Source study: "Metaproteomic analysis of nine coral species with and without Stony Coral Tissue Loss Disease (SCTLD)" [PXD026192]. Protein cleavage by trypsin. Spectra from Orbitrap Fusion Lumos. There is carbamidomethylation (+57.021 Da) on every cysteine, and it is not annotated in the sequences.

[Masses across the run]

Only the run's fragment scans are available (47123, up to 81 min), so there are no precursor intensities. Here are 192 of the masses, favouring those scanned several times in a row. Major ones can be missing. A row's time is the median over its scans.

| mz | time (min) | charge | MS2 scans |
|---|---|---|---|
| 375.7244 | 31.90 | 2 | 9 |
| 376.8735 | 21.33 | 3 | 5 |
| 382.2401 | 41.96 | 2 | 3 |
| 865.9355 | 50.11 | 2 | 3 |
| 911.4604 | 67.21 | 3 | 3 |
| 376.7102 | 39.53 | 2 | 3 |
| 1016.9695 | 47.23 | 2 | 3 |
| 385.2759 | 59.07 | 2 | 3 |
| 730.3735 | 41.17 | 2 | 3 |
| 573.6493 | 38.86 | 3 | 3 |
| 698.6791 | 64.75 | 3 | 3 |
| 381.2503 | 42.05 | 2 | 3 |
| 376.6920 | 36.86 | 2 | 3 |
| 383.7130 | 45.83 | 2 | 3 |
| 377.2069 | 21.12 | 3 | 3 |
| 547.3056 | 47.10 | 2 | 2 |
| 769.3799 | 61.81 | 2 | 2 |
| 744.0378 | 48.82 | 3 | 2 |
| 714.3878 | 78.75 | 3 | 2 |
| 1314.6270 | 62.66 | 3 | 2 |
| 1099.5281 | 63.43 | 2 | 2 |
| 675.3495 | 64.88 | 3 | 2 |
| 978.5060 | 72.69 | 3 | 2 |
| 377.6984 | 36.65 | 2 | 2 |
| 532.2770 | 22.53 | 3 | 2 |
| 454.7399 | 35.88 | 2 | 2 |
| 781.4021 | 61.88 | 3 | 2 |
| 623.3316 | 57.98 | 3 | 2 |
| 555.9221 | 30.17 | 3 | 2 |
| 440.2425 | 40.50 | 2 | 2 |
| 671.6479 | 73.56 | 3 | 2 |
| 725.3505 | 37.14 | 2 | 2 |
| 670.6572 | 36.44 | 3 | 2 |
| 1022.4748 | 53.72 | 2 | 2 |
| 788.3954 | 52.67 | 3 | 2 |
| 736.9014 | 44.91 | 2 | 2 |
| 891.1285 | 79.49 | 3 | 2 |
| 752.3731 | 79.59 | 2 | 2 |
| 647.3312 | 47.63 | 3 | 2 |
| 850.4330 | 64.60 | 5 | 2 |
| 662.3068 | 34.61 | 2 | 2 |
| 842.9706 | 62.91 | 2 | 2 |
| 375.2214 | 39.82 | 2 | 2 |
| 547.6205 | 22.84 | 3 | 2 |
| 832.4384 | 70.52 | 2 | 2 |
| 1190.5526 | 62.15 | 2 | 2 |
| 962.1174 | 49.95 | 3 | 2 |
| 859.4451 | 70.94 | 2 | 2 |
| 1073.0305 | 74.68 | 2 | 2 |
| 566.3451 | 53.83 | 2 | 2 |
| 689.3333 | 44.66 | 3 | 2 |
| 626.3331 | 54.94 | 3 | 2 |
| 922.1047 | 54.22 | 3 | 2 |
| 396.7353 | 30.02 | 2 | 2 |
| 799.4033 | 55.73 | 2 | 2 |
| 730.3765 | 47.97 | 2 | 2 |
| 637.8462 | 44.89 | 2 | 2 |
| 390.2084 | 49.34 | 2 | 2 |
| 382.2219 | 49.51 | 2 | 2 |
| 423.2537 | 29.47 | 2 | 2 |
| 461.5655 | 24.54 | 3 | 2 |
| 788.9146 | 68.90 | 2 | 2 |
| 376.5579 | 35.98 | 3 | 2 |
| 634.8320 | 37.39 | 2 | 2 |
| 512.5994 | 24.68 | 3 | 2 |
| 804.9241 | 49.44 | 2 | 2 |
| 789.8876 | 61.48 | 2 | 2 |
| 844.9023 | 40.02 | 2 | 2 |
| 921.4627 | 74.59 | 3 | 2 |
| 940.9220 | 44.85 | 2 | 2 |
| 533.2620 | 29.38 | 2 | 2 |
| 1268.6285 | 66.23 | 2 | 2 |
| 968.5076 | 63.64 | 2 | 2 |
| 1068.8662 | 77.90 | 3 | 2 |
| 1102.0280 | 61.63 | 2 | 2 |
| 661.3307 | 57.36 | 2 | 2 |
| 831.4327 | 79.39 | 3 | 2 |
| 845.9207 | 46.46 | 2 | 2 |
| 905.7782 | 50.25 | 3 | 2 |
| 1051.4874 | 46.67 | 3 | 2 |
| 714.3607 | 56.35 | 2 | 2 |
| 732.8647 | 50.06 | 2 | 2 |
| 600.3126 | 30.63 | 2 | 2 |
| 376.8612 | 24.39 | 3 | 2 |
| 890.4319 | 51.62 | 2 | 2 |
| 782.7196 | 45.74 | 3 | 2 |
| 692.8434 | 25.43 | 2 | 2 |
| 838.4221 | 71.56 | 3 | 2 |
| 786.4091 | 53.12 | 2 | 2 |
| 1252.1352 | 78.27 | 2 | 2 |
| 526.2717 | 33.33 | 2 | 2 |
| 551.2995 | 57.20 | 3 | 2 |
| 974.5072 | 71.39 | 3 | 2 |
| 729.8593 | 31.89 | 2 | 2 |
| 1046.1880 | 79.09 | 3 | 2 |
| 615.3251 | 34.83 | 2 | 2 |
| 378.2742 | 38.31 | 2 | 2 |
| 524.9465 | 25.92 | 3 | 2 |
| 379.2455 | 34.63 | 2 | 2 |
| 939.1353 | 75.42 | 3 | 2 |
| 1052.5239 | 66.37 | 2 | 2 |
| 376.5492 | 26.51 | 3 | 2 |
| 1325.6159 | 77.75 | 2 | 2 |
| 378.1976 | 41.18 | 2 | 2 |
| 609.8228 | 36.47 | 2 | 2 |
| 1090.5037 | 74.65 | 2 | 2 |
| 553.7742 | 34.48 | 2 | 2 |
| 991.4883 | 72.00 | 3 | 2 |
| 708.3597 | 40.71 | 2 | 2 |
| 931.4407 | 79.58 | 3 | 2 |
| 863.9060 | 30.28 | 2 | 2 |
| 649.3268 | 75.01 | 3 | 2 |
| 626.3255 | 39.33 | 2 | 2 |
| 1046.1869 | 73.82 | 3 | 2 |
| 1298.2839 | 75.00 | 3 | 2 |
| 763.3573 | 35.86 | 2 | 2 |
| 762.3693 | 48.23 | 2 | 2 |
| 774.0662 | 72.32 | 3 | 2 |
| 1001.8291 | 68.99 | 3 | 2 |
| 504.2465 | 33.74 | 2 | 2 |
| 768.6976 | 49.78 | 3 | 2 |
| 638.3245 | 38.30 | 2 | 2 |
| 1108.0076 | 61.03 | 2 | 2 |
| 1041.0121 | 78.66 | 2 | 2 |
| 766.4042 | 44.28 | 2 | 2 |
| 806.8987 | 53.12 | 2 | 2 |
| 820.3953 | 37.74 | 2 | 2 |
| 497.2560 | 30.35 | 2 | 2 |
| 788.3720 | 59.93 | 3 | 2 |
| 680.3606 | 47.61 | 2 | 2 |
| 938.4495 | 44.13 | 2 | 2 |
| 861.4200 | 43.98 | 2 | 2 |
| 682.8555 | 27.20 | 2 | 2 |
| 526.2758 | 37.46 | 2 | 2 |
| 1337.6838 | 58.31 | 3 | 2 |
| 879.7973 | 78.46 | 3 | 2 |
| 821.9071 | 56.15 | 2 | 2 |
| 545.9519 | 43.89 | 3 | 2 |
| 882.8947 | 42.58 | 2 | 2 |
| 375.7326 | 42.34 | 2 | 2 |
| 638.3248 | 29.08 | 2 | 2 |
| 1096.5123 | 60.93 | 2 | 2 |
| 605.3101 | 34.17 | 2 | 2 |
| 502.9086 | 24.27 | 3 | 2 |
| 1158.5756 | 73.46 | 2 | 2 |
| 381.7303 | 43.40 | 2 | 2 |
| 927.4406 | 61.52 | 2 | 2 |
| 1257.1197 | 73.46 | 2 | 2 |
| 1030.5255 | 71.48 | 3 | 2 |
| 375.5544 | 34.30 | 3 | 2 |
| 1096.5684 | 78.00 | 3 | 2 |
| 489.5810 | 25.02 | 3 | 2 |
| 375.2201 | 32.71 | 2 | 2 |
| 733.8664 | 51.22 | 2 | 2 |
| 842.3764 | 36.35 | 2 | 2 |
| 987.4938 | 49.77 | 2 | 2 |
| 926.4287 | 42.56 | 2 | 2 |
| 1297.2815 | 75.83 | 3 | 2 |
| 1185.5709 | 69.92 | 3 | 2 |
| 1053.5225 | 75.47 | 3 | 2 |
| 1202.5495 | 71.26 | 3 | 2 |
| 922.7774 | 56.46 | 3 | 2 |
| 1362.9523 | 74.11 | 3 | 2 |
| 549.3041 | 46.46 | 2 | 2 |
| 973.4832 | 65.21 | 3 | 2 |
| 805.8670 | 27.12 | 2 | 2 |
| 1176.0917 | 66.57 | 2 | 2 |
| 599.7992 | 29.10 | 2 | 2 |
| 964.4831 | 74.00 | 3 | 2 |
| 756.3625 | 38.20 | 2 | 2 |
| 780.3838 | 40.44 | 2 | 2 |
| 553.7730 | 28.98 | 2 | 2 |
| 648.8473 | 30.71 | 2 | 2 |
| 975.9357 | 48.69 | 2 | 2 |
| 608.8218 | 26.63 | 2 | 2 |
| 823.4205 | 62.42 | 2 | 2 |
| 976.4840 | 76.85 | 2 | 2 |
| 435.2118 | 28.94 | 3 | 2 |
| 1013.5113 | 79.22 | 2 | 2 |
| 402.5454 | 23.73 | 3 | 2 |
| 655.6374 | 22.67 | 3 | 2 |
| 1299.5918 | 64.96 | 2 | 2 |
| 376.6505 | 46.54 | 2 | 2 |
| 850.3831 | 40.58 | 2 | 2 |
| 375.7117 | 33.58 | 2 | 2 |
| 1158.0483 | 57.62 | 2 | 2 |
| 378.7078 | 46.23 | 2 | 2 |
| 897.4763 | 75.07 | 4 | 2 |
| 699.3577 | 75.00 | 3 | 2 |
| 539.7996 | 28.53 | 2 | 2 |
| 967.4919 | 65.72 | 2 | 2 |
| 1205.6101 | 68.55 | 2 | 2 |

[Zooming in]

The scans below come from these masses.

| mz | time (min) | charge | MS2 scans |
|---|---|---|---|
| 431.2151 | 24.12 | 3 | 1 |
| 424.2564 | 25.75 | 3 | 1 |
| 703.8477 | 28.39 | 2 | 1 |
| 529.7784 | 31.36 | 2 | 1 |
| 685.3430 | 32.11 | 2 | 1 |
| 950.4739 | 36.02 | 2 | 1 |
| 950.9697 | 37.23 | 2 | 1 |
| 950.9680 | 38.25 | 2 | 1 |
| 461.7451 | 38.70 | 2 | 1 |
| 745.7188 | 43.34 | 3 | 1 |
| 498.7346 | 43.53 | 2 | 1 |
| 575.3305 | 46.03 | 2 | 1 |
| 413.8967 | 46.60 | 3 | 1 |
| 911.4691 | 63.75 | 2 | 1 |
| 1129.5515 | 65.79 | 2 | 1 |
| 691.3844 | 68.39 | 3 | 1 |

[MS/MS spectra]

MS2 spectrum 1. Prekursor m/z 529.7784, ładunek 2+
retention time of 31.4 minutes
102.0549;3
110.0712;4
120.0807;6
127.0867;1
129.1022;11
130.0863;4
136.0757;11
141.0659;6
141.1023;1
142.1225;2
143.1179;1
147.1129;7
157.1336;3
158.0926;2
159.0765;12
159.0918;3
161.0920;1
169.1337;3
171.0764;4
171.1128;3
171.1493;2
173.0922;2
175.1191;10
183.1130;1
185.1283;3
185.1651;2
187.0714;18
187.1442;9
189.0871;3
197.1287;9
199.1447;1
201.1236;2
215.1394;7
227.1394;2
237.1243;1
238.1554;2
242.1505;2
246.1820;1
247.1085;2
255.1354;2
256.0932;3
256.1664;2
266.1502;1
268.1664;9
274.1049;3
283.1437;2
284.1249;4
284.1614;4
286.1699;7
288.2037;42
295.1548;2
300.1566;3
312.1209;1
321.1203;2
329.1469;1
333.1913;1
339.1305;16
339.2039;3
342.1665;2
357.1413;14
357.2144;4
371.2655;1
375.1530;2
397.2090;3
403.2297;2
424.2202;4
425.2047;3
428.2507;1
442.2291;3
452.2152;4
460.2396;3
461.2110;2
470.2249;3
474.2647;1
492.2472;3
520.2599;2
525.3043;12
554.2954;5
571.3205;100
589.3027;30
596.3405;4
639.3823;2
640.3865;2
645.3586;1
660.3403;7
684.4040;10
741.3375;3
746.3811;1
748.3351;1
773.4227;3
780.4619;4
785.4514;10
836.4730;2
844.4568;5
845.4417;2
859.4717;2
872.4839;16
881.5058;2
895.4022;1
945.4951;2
Best hit: GESTIPADLR
Match confidence: 0.99
Identified fragments: E immonium 102.0549; y(1)-NH3 158.0926; a(2) 159.0765; int. ST-CO 161.0920; int. ST-H2O 171.0764; y(1) 175.1191; b(2) 187.0714; int. TI-CO 187.1442; int. ST 189.0871; int. TI-H2O 197.1287; int. TI 215.1394; b(3)-H2O 256.0932; b(3) 274.1049; int. PAD 284.1249; y(2) 288.2037; int. ADL 300.1566; b(4)-H2O 357.1413; b(4) 375.1530; int. IPAD 397.2090; y(3) 403.2297; b(5)-H2O 470.2249; y(4) 474.2647; y(5)-NH3 554.2954; y(5) 571.3205; y(6) 684.4040; y(7) 785.4514; y(8) 872.4839

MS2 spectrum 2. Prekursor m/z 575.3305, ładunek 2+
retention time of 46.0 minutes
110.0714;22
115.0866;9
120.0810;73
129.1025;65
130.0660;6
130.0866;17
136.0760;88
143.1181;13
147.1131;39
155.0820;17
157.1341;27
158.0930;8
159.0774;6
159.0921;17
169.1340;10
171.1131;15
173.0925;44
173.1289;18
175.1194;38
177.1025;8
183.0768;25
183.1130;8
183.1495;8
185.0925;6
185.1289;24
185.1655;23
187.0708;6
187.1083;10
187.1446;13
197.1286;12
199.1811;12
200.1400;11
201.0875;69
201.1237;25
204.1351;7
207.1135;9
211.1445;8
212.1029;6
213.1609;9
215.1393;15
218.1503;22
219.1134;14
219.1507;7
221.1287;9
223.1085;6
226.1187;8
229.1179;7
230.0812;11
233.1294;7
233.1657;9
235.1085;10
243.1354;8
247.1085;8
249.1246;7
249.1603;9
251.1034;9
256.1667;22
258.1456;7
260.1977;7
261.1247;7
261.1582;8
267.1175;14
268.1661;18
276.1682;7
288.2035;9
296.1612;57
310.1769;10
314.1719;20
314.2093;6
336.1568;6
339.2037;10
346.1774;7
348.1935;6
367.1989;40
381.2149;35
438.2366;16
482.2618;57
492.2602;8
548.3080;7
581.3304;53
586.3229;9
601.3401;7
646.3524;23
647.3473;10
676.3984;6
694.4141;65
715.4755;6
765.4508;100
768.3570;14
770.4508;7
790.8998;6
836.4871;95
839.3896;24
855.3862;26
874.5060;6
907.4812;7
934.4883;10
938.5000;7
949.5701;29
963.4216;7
Best hit: EALAALVTYAK
Match confidence: 0.99
Identified fragments: y(1)-H2O 129.1025; y(1)-NH3 130.0866; Y immonium 136.0760; y(1) 147.1131; int. AL-CO 157.1341; a(2) 173.0925; b(2)-H2O 183.0768; int. AL 185.1289; int. LV-CO 185.1655; y(2)-H2O 200.1400; b(2) 201.0875; y(2)-NH3 201.1237; int. YA-CO 207.1135; int. LV 213.1609; y(2) 218.1503; int. YA 235.1085; int. ALA 256.1667; b(3)-H2O 296.1612; b(3) 314.1719; int. LVT 314.2093; int. TYA 336.1568; b(4)-H2O 367.1989; y(3) 381.2149; b(5)-H2O 438.2366; y(4) 482.2618; y(5) 581.3304; y(6)-H2O 676.3984; y(6) 694.4141; y(7) 765.4508; y(8) 836.4871; y(9) 949.5701

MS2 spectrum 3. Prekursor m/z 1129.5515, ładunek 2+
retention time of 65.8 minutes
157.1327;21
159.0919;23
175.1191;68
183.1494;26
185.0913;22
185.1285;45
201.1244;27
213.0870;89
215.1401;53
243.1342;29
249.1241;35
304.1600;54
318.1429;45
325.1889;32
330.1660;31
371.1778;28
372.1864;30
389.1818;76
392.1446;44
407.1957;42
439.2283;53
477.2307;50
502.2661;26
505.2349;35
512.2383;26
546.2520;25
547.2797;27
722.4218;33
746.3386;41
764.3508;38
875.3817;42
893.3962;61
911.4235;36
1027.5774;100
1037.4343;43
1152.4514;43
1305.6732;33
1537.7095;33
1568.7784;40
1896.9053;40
Best hit: unassigned

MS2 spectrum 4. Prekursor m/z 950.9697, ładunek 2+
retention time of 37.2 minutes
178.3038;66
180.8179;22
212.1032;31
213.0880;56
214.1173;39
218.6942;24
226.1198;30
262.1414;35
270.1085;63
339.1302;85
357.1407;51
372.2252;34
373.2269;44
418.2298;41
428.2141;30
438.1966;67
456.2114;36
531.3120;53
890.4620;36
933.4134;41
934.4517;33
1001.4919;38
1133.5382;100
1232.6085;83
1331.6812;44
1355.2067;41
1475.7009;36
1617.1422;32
Best hit: VNPDGSVVDQGSTNLGVN(deam)K
Match confidence: 0.90
Identified fragments: b(2) 214.1173; y(2) 262.1414; int. PDG 270.1085; int. PDGS 357.1407; y(4) 418.2298; int. PDGSV 456.2114; y(5) 531.3120; y(9) 890.4620; y(10)-NH3 1001.4919; y(11) 1133.5382; y(12) 1232.6085; y(13) 1331.6812

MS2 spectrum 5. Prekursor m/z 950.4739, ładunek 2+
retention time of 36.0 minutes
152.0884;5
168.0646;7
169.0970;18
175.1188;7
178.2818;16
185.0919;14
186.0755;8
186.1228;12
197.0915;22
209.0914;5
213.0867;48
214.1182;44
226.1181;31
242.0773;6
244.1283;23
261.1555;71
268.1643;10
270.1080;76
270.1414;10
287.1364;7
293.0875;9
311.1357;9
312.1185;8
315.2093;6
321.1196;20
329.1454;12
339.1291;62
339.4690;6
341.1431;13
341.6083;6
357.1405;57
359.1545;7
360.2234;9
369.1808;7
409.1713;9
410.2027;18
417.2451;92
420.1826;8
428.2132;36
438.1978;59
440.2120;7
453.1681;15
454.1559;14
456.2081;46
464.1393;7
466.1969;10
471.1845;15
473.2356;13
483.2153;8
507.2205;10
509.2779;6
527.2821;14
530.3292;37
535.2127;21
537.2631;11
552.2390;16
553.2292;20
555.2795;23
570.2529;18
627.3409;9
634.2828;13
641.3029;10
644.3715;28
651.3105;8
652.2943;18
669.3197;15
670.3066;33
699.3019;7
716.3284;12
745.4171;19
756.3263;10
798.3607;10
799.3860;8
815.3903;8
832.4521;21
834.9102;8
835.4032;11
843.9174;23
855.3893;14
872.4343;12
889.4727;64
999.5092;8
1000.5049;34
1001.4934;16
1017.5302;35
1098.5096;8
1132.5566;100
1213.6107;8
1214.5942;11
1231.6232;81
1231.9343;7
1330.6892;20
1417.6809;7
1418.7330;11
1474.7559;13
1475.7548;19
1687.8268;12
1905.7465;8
Relative to scan 4, this peptide measures about 0.99 Da lighter. Recurring here: that scan's b(2). Shifted by that mass: scan 4's y(2) to 261.1555, y(4) to 417.2451, y(5) to 530.3292, y(9) to 889.4727, y(11) to 1132.5566.
Best hit: VNPDGSVVDQGSTNLGVNK
Match confidence: 0.98
Identified fragments: int. PD-CO 185.0919; a(2) 186.1228; b(2)-NH3 197.0915; int. PD 213.0867; b(2) 214.1182; y(2)-NH3 244.1283; y(2) 261.1555; int. PDG 270.1080; int. PDGS 357.1405; int. DGSV 359.1545; y(3) 360.2234; b(4)-NH3 409.1713; y(4) 417.2451; int. PDGSV 456.2081; b(5)-NH3 466.1969; b(5) 483.2153; y(5) 530.3292; b(6)-H2O 552.2390; b(6)-NH3 553.2292; int. PDGSVV 555.2795; b(6) 570.2529; y(6)-NH3 627.3409; y(6) 644.3715; b(7)-H2O 651.3105; b(7)-NH3 652.2943; b(7) 669.3197; y(7) 745.4171; y(8) 832.4521; y(17)-H2O 2+ 834.9102; y(17)-NH3 2+ 835.4032; y(17) 2+ 843.9174; y(9) 889.4727; y(10)-NH3 1000.5049; y(10) 1017.5302; y(11) 1132.5566; y(12)-H2O 1213.6107; y(12)-NH3 1214.5942; y(12) 1231.6232; y(13) 1330.6892; y(15) 1474.7559; y(15) iso1 1475.7548

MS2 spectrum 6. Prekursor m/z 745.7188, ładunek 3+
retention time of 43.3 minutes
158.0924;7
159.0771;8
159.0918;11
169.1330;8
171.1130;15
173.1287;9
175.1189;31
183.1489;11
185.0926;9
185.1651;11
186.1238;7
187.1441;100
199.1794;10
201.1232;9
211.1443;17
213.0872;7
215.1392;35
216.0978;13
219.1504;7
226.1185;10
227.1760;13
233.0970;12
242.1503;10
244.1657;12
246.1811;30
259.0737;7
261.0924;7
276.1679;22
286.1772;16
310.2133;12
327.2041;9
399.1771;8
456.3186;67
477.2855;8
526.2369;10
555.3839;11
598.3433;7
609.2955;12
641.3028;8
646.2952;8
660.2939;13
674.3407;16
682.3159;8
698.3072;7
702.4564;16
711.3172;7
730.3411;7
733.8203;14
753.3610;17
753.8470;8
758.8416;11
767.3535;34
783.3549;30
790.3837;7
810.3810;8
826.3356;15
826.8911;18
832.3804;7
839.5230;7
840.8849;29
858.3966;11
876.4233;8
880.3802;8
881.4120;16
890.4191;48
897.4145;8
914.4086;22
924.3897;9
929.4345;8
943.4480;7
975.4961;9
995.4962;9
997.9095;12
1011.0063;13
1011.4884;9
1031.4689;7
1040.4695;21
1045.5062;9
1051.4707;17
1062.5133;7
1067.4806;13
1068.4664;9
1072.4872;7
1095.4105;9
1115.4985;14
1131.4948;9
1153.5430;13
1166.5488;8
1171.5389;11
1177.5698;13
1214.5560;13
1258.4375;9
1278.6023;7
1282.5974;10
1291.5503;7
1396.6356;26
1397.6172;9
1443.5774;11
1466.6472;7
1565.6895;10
Best hit: TIAADHSTQDLENHFVPLVK
Match confidence: 0.99
Identified fragments: int. PL-CO 183.1489; a(2) 187.1441; int. PL 211.1443; b(2) 215.1392; y(2) 246.1811; b(3) 286.1772; int. VPL 310.2133; int. NHF 399.1771; y(4) 456.3186; y(8) 2+ 477.2855; y(5) 555.3839; y(10) 2+ 598.3433; b(6) 609.2955; y(18) 3+ 674.3407; y(6) 702.4564; b(14)-NH3 2+ 758.8416; b(14) 2+ 767.3535; b(15)-NH3 2+ 832.3804; y(7) 839.5230; b(15) 2+ 840.8849; b(16)-H2O 2+ 881.4120; b(16) 2+ 890.4191; y(17) 2+ 975.4961; b(18) 2+ 995.4962; y(18) 2+ 1011.0063; b(10) 1040.4695; b(11) 1153.5430; b(12) 1282.5974; b(13) 1396.6356

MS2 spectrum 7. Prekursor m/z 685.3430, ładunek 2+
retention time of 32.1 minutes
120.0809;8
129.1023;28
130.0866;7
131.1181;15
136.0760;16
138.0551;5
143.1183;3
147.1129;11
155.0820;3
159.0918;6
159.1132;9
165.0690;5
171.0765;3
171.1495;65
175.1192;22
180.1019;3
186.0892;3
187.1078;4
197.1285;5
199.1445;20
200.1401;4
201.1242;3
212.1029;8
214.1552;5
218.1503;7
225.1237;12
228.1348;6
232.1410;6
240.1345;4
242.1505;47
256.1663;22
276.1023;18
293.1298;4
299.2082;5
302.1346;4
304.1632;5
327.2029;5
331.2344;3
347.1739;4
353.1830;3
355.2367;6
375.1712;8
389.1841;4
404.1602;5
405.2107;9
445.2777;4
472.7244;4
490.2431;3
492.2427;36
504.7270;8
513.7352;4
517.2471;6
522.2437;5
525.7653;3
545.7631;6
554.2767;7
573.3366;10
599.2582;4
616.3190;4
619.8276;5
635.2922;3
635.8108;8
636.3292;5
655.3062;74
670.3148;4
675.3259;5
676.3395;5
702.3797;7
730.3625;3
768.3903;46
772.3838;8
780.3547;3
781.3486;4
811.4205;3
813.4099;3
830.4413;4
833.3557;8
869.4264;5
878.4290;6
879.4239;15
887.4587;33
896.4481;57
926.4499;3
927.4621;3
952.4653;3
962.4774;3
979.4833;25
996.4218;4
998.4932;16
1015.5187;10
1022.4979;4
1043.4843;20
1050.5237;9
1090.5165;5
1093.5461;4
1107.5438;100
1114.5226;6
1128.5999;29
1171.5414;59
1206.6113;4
Best hit: VVGAM(ox)QLYSTER
Match confidence: 0.99
Identified fragments: Y immonium 136.0760; a(2) 171.1495; y(1) 175.1192; b(2) 199.1445; int. QL-CO 214.1552; int. VGA 228.1348; int. QL 242.1505; b(3) 256.1663; int. M(ox)Q 276.1023; a(4) 299.2082; y(2) 304.1632; b(4) 327.2029; int. VGAM(ox) 375.1712; int. M(ox)QL 389.1841; int. GAM(ox)Q 404.1602; y(3) 405.2107; y(8)-CH4SO 2+ 490.2431; y(4) 492.2427; y(8)-NH3 2+ 513.7352; y(8) 2+ 522.2437; y(11) 2+ 635.8108; y(5) 655.3062; precursor-H2O 2+ 676.3395; y(6) 768.3903; y(7)-NH3 879.4239; y(7) 896.4481; y(8)-CH4SO 979.4833; y(8) 1043.4843; y(9)-CH4SO 1050.5237; y(10)-CH4SO 1107.5438; y(9) 1114.5226; y(10) 1171.5414; y(11)-CH4SO 1206.6113

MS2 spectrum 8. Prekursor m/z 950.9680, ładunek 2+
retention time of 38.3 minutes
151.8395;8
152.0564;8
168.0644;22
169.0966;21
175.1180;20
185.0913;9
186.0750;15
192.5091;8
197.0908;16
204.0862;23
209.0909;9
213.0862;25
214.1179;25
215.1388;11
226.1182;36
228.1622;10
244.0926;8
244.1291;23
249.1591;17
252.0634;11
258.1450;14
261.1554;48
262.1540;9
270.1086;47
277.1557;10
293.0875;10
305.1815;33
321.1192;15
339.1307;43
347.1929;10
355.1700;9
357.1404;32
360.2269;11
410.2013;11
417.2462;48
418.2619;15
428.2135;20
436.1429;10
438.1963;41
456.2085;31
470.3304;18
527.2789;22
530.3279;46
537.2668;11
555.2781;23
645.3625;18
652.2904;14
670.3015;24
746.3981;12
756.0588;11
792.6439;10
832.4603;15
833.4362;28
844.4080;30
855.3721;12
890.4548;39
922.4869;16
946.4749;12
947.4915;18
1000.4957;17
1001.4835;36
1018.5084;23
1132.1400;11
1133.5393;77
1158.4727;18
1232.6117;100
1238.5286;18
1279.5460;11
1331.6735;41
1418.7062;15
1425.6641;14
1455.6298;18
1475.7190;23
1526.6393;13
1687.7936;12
Same precursor as scan 4. A modification may sit on another residue here, which would move the fragments between the two sites. Recurring here: scan 4's b(2), y(9), y(11), y(12) and y(13).
Best hit: VNPDGSVVDQGSTN(deam)LGVNK
Match confidence: 0.99
Identified fragments: int. PD-CO 185.0913; b(2)-NH3 197.0908; int. PD 213.0862; b(2) 214.1179; int. DQ 244.0926; y(2)-NH3 244.1291; y(2) 261.1554; int. PDG 270.1086; int. PDGS 357.1404; y(3) 360.2269; y(4) 417.2462; int. PDGSV 456.2085; y(5) 530.3279; int. PDGSVV 555.2781; y(6) 645.3625; b(7)-NH3 652.2904; y(7) 746.3981; y(8) 833.4362; y(17) 2+ 844.4080; y(9) 890.4548; y(10)-H2O 1000.4957; y(10)-NH3 1001.4835; y(10) 1018.5084; y(11) 1133.5393; y(12) 1232.6117; y(13) 1331.6735; y(14) 1418.7062; y(15) 1475.7190; y(17) 1687.7936

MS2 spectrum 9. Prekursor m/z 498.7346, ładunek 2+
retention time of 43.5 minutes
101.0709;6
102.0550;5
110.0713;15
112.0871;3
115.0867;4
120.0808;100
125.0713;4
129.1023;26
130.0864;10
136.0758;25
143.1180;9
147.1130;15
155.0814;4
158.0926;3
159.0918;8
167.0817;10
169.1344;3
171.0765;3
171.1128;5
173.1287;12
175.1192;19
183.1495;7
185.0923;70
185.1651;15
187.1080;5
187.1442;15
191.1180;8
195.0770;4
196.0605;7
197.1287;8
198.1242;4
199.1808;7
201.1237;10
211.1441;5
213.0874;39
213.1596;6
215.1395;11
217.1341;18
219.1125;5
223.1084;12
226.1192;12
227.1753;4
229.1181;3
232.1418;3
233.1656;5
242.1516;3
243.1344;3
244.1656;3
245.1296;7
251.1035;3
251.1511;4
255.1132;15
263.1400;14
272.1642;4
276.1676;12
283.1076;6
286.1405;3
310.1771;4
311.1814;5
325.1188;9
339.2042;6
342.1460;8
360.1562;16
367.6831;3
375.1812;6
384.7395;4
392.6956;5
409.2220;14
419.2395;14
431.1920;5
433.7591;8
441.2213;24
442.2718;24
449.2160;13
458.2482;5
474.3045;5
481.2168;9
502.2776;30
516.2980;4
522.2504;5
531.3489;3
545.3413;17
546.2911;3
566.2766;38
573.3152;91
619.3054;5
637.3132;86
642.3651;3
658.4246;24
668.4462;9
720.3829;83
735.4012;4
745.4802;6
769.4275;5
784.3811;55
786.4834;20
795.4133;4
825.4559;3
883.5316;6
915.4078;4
Best hit: DPFAM(ox)RPF
Match confidence: 0.99
Identified fragments: R-NH3 immonium 112.0871; F immonium 120.0808; a(2) 185.0923; b(2)-H2O 195.0770; b(2) 213.0874; y(2)-H2O 245.1296; y(2) 263.1400; b(3)-H2O 342.1460; b(3) 360.1562; int. AM(ox)R 375.1812; y(6) 2+ 392.6956; y(7)-CH4SO 2+ 409.2220; y(3) 419.2395; b(4) 431.1920; y(7) 2+ 441.2213; y(4)-CH4SO 502.2776; int. FAM(ox)R 522.2504; y(4) 566.2766; y(5)-CH4SO 573.3152; int. PFAM(ox)R 619.3054; y(5) 637.3132; y(6)-CH4SO 720.3829; y(6) 784.3811

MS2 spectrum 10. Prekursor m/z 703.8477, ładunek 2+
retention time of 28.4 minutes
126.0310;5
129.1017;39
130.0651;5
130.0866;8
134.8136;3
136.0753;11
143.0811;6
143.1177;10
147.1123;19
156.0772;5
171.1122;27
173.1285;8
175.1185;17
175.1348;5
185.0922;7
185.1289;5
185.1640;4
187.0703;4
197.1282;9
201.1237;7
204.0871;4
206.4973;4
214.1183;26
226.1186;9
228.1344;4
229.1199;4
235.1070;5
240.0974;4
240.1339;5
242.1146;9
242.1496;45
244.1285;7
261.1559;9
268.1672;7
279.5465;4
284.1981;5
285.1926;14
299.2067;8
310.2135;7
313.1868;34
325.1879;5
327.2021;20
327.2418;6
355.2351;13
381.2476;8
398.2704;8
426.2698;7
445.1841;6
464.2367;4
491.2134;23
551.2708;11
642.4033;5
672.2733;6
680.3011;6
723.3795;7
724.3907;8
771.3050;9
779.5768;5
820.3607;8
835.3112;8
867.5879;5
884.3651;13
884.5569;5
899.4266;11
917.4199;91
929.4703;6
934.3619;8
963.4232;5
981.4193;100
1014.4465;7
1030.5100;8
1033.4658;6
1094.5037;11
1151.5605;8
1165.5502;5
Best hit: none found

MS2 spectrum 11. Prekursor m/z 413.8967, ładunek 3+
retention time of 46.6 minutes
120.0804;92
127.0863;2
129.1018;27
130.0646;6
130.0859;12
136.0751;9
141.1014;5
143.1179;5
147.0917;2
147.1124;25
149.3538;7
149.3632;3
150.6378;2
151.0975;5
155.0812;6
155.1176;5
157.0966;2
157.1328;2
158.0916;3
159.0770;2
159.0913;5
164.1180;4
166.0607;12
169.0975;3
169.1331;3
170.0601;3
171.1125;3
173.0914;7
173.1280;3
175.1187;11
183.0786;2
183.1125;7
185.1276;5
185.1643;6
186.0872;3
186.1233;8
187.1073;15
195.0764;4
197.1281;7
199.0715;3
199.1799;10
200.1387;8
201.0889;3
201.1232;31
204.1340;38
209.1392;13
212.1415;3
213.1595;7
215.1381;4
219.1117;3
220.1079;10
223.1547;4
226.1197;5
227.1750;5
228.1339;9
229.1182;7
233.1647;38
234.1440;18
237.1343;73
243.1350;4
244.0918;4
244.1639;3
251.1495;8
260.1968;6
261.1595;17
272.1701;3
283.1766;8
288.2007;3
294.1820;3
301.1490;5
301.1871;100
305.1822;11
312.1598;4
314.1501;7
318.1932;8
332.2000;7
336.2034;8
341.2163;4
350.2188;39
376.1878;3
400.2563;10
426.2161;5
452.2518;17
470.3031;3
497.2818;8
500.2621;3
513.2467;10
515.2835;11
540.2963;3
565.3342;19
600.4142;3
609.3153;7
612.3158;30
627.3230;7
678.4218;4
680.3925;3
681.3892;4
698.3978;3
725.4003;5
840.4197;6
Best hit: VHLFDIDVPGK
Match confidence: 0.99
Identified fragments: F immonium 120.0804; int. PG-CO 127.0863; y(1)-H2O 129.1018; y(1)-NH3 130.0859; y(1) 147.1124; y(3) 2+ 151.0975; int. PG 155.0812; int. VP-CO 169.1331; y(2)-H2O 186.1233; y(2)-NH3 187.1073; int. VP 197.1281; int. DI-CO 201.1232; y(2) 204.1340; a(2) 209.1392; int. HL-CO 223.1547; int. DI 229.1182; int. LF-CO 233.1647; b(2) 237.1343; int. HL 251.1495; int. LF 261.1595; y(3)-H2O 283.1766; y(3) 301.1871; b(3) 350.2188; int. LFD 376.1878; y(4) 400.2563; b(4) 497.2818; int. HLFD 513.2467; y(5) 515.2835; b(5) 612.3158; b(6) 725.4003; b(7) 840.4197

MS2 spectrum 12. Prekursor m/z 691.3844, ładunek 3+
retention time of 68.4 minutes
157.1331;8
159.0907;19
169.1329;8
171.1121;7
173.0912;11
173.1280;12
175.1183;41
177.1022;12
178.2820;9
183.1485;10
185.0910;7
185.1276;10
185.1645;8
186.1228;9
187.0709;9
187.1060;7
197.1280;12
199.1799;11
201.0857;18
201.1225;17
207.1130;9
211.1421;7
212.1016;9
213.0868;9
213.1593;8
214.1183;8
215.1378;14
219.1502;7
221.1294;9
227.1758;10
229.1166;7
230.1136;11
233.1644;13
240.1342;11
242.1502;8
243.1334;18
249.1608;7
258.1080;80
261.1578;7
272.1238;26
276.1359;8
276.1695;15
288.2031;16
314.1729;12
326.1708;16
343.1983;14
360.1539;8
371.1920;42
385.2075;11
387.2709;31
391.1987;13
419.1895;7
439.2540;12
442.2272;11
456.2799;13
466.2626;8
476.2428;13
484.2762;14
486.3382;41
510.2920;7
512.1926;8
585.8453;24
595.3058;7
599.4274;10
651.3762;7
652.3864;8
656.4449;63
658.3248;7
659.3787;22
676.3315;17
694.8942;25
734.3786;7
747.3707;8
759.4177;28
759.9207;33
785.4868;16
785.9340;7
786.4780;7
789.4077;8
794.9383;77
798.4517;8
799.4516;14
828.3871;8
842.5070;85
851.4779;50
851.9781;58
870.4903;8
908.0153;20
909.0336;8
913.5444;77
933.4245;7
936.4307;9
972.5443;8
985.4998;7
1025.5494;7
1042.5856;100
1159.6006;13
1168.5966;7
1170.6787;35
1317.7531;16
Best hit: unknown

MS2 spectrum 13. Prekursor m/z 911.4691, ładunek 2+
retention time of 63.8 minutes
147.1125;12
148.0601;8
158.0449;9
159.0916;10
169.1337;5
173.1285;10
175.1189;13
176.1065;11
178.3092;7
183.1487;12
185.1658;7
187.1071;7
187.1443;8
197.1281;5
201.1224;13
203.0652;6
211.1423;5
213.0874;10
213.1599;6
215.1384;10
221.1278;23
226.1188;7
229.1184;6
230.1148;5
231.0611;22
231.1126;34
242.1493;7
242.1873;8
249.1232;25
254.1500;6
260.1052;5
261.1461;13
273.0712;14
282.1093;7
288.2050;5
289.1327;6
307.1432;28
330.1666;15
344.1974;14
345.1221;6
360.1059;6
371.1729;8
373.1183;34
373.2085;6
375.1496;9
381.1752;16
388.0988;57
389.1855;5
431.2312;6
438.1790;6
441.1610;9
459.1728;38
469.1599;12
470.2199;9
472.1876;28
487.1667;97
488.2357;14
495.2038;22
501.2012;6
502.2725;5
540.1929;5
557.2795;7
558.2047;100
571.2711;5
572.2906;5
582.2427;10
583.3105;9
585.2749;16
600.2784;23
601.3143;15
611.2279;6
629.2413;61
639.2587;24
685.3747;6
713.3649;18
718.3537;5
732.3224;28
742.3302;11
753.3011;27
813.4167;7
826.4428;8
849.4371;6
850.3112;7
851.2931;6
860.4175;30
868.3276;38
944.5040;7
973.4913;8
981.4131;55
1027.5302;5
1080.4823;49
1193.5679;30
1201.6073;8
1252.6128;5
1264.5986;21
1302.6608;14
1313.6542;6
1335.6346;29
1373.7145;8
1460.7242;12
Best hit: FTLSATDLLKPDCVLE
Match confidence: 0.99
Identified fragments: y(1) 148.0601; a(2) 221.1278; b(2)-H2O 231.1126; b(2) 249.1232; y(2) 261.1461; b(3)-H2O 344.1974; b(4)-H2O 431.2312; b(5)-H2O 502.2725; y(10) 2+ 601.3143; b(7)-H2O 718.3537; y(6) 732.3224; b(8) 849.4371; y(7) 860.4175; b(9)-H2O 944.5040; y(8) 973.4913; y(10) 1201.6073; y(11) 1302.6608; y(12) 1373.7145; y(13) 1460.7242

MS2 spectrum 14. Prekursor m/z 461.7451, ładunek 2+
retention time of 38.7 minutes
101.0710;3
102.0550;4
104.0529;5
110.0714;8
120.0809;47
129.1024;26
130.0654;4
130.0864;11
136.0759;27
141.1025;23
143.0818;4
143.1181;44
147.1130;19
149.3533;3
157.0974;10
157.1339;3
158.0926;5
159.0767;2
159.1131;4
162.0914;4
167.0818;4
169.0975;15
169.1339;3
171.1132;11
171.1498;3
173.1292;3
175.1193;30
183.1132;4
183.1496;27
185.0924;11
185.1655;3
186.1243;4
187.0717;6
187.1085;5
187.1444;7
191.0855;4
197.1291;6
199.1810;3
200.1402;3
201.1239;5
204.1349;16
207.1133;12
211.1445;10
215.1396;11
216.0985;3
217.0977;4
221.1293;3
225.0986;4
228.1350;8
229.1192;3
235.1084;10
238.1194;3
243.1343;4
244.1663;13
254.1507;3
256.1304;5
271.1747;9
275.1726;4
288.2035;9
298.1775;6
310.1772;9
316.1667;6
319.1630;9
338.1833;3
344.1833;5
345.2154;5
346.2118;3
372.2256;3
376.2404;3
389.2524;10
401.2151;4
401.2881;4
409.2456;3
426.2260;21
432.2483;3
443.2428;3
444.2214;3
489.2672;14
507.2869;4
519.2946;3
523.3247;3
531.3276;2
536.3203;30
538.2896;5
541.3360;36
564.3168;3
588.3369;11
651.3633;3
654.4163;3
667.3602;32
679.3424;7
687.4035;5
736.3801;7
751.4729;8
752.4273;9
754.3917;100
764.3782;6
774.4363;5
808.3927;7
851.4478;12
Best hit: APSMFTIR
Match confidence: 0.99
Identified fragments: M immonium 104.0529; F immonium 120.0809; a(2) 141.1025; y(1)-NH3 158.0926; b(2) 169.0975; y(1) 175.1193; a(3) 228.1350; b(3)-H2O 238.1194; b(3) 256.1304; y(2)-NH3 271.1747; y(2) 288.2035; y(3)-NH3 372.2256; y(3) 389.2524; y(7) 2+ 426.2260; y(4)-NH3 519.2946; y(4) 536.3203; y(5) 667.3602; y(6)-H2O 736.3801; y(6) 754.3917; y(7) 851.4478

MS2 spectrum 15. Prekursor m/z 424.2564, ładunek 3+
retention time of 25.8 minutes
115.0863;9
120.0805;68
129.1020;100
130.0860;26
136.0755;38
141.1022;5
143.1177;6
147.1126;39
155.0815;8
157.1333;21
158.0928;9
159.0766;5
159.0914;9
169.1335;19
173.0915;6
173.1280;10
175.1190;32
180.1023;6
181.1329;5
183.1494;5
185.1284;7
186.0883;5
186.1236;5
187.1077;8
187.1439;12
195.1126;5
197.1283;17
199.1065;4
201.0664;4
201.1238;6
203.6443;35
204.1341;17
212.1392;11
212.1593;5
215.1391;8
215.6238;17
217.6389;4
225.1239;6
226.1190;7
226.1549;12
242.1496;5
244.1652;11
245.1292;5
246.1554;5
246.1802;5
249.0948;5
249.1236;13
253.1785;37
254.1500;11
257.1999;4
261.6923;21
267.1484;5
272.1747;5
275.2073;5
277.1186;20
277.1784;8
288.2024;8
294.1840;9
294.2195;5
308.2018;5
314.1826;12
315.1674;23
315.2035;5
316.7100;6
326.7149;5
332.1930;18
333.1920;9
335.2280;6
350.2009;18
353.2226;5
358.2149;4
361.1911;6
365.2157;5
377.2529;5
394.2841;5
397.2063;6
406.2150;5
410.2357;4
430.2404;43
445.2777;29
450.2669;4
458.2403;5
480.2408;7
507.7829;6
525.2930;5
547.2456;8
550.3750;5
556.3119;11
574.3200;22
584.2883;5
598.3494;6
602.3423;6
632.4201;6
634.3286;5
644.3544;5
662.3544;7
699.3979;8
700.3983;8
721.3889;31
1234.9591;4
Best hit: KKPPVFELQGK
Match confidence: 0.99
Identified fragments: F immonium 120.0805; b(2) 2+ 129.1020; y(1)-NH3 130.0860; y(1) 147.1126; y(2)-H2O 186.1236; y(2)-NH3 187.1077; y(2) 204.1341; b(4)-NH3 2+ 217.6389; b(4) 2+ 226.1549; b(2) 257.1999; int. PPV 294.1840; y(3)-H2O 314.1826; y(3)-NH3 315.1674; y(3) 332.1930; y(4) 445.2777; y(9) 2+ 507.7829; b(5) 550.3750; y(5)-H2O 556.3119; y(5) 574.3200; y(6) 721.3889

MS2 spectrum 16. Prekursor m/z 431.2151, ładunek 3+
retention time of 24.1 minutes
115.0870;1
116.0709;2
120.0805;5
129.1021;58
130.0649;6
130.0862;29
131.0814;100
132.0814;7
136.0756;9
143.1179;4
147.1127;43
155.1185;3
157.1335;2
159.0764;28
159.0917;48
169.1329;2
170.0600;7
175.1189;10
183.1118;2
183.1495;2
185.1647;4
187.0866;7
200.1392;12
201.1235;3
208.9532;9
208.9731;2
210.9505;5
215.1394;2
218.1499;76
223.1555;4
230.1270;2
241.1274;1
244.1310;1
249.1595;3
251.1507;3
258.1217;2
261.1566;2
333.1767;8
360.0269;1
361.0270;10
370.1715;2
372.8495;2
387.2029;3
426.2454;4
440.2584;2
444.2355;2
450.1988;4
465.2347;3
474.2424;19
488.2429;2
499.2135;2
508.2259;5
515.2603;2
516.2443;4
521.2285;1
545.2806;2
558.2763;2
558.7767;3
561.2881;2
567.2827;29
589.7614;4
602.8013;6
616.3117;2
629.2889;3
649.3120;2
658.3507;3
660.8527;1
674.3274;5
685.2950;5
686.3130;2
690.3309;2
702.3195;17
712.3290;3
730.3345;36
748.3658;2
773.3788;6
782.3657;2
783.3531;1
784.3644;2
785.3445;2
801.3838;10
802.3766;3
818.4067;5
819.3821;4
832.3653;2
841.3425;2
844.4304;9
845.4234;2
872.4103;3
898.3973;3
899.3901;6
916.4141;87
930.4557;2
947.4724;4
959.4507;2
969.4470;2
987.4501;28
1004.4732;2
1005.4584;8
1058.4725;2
Best hit: SAWTREEVDAK
Match confidence: 0.99
Identified fragments: y(1)-H2O 129.1021; y(1)-NH3 130.0862; a(2) 131.0814; y(1) 147.1127; b(2) 159.0764; W immonium 159.0917; y(2)-H2O 200.1392; y(2)-NH3 201.1235; y(2) 218.1499; int. AW-CO 230.1270; int. AW 258.1217; y(3) 333.1767; int. WTR 444.2355; y(8)-H2O 2+ 465.2347; y(8) 2+ 474.2424; int. TREE 516.2443; y(9)-H2O 2+ 558.2763; y(9)-H2O 2+ iso1 558.7767; y(5) 561.2881; y(9) 2+ 567.2827; y(10) 2+ 602.8013; y(6) 690.3309; y(8)-NH3 930.4557; y(8) 947.4724; b(8) 959.4507

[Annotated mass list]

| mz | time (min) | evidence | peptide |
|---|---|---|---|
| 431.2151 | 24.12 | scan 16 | SAWTREEVDAK |
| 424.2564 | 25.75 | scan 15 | KKPPVFELQGK |
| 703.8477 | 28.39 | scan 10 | unlabelled |
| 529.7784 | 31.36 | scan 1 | GESTIPADLR |
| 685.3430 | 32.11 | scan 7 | VVGAM(ox)QLYSTER |
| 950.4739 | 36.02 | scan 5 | VNPDGSVVDQGSTNLGVNK |
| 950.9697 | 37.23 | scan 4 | VNPDGSVVDQGSTNLGVN(deam)K |
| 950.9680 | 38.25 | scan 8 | VNPDGSVVDQGSTN(deam)LGVNK |
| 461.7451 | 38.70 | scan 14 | APSMFTIR |
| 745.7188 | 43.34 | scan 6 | TIAADHSTQDLENHFVPLVK |
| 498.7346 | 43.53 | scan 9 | DPFAM(ox)RPF |
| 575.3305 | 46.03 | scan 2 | EALAALVTYAK |
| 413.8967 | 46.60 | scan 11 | VHLFDIDVPGK |
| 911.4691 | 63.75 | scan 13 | FTLSATDLLKPDCVLE |
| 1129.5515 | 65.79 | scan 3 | unlabelled |
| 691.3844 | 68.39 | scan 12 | unlabelled |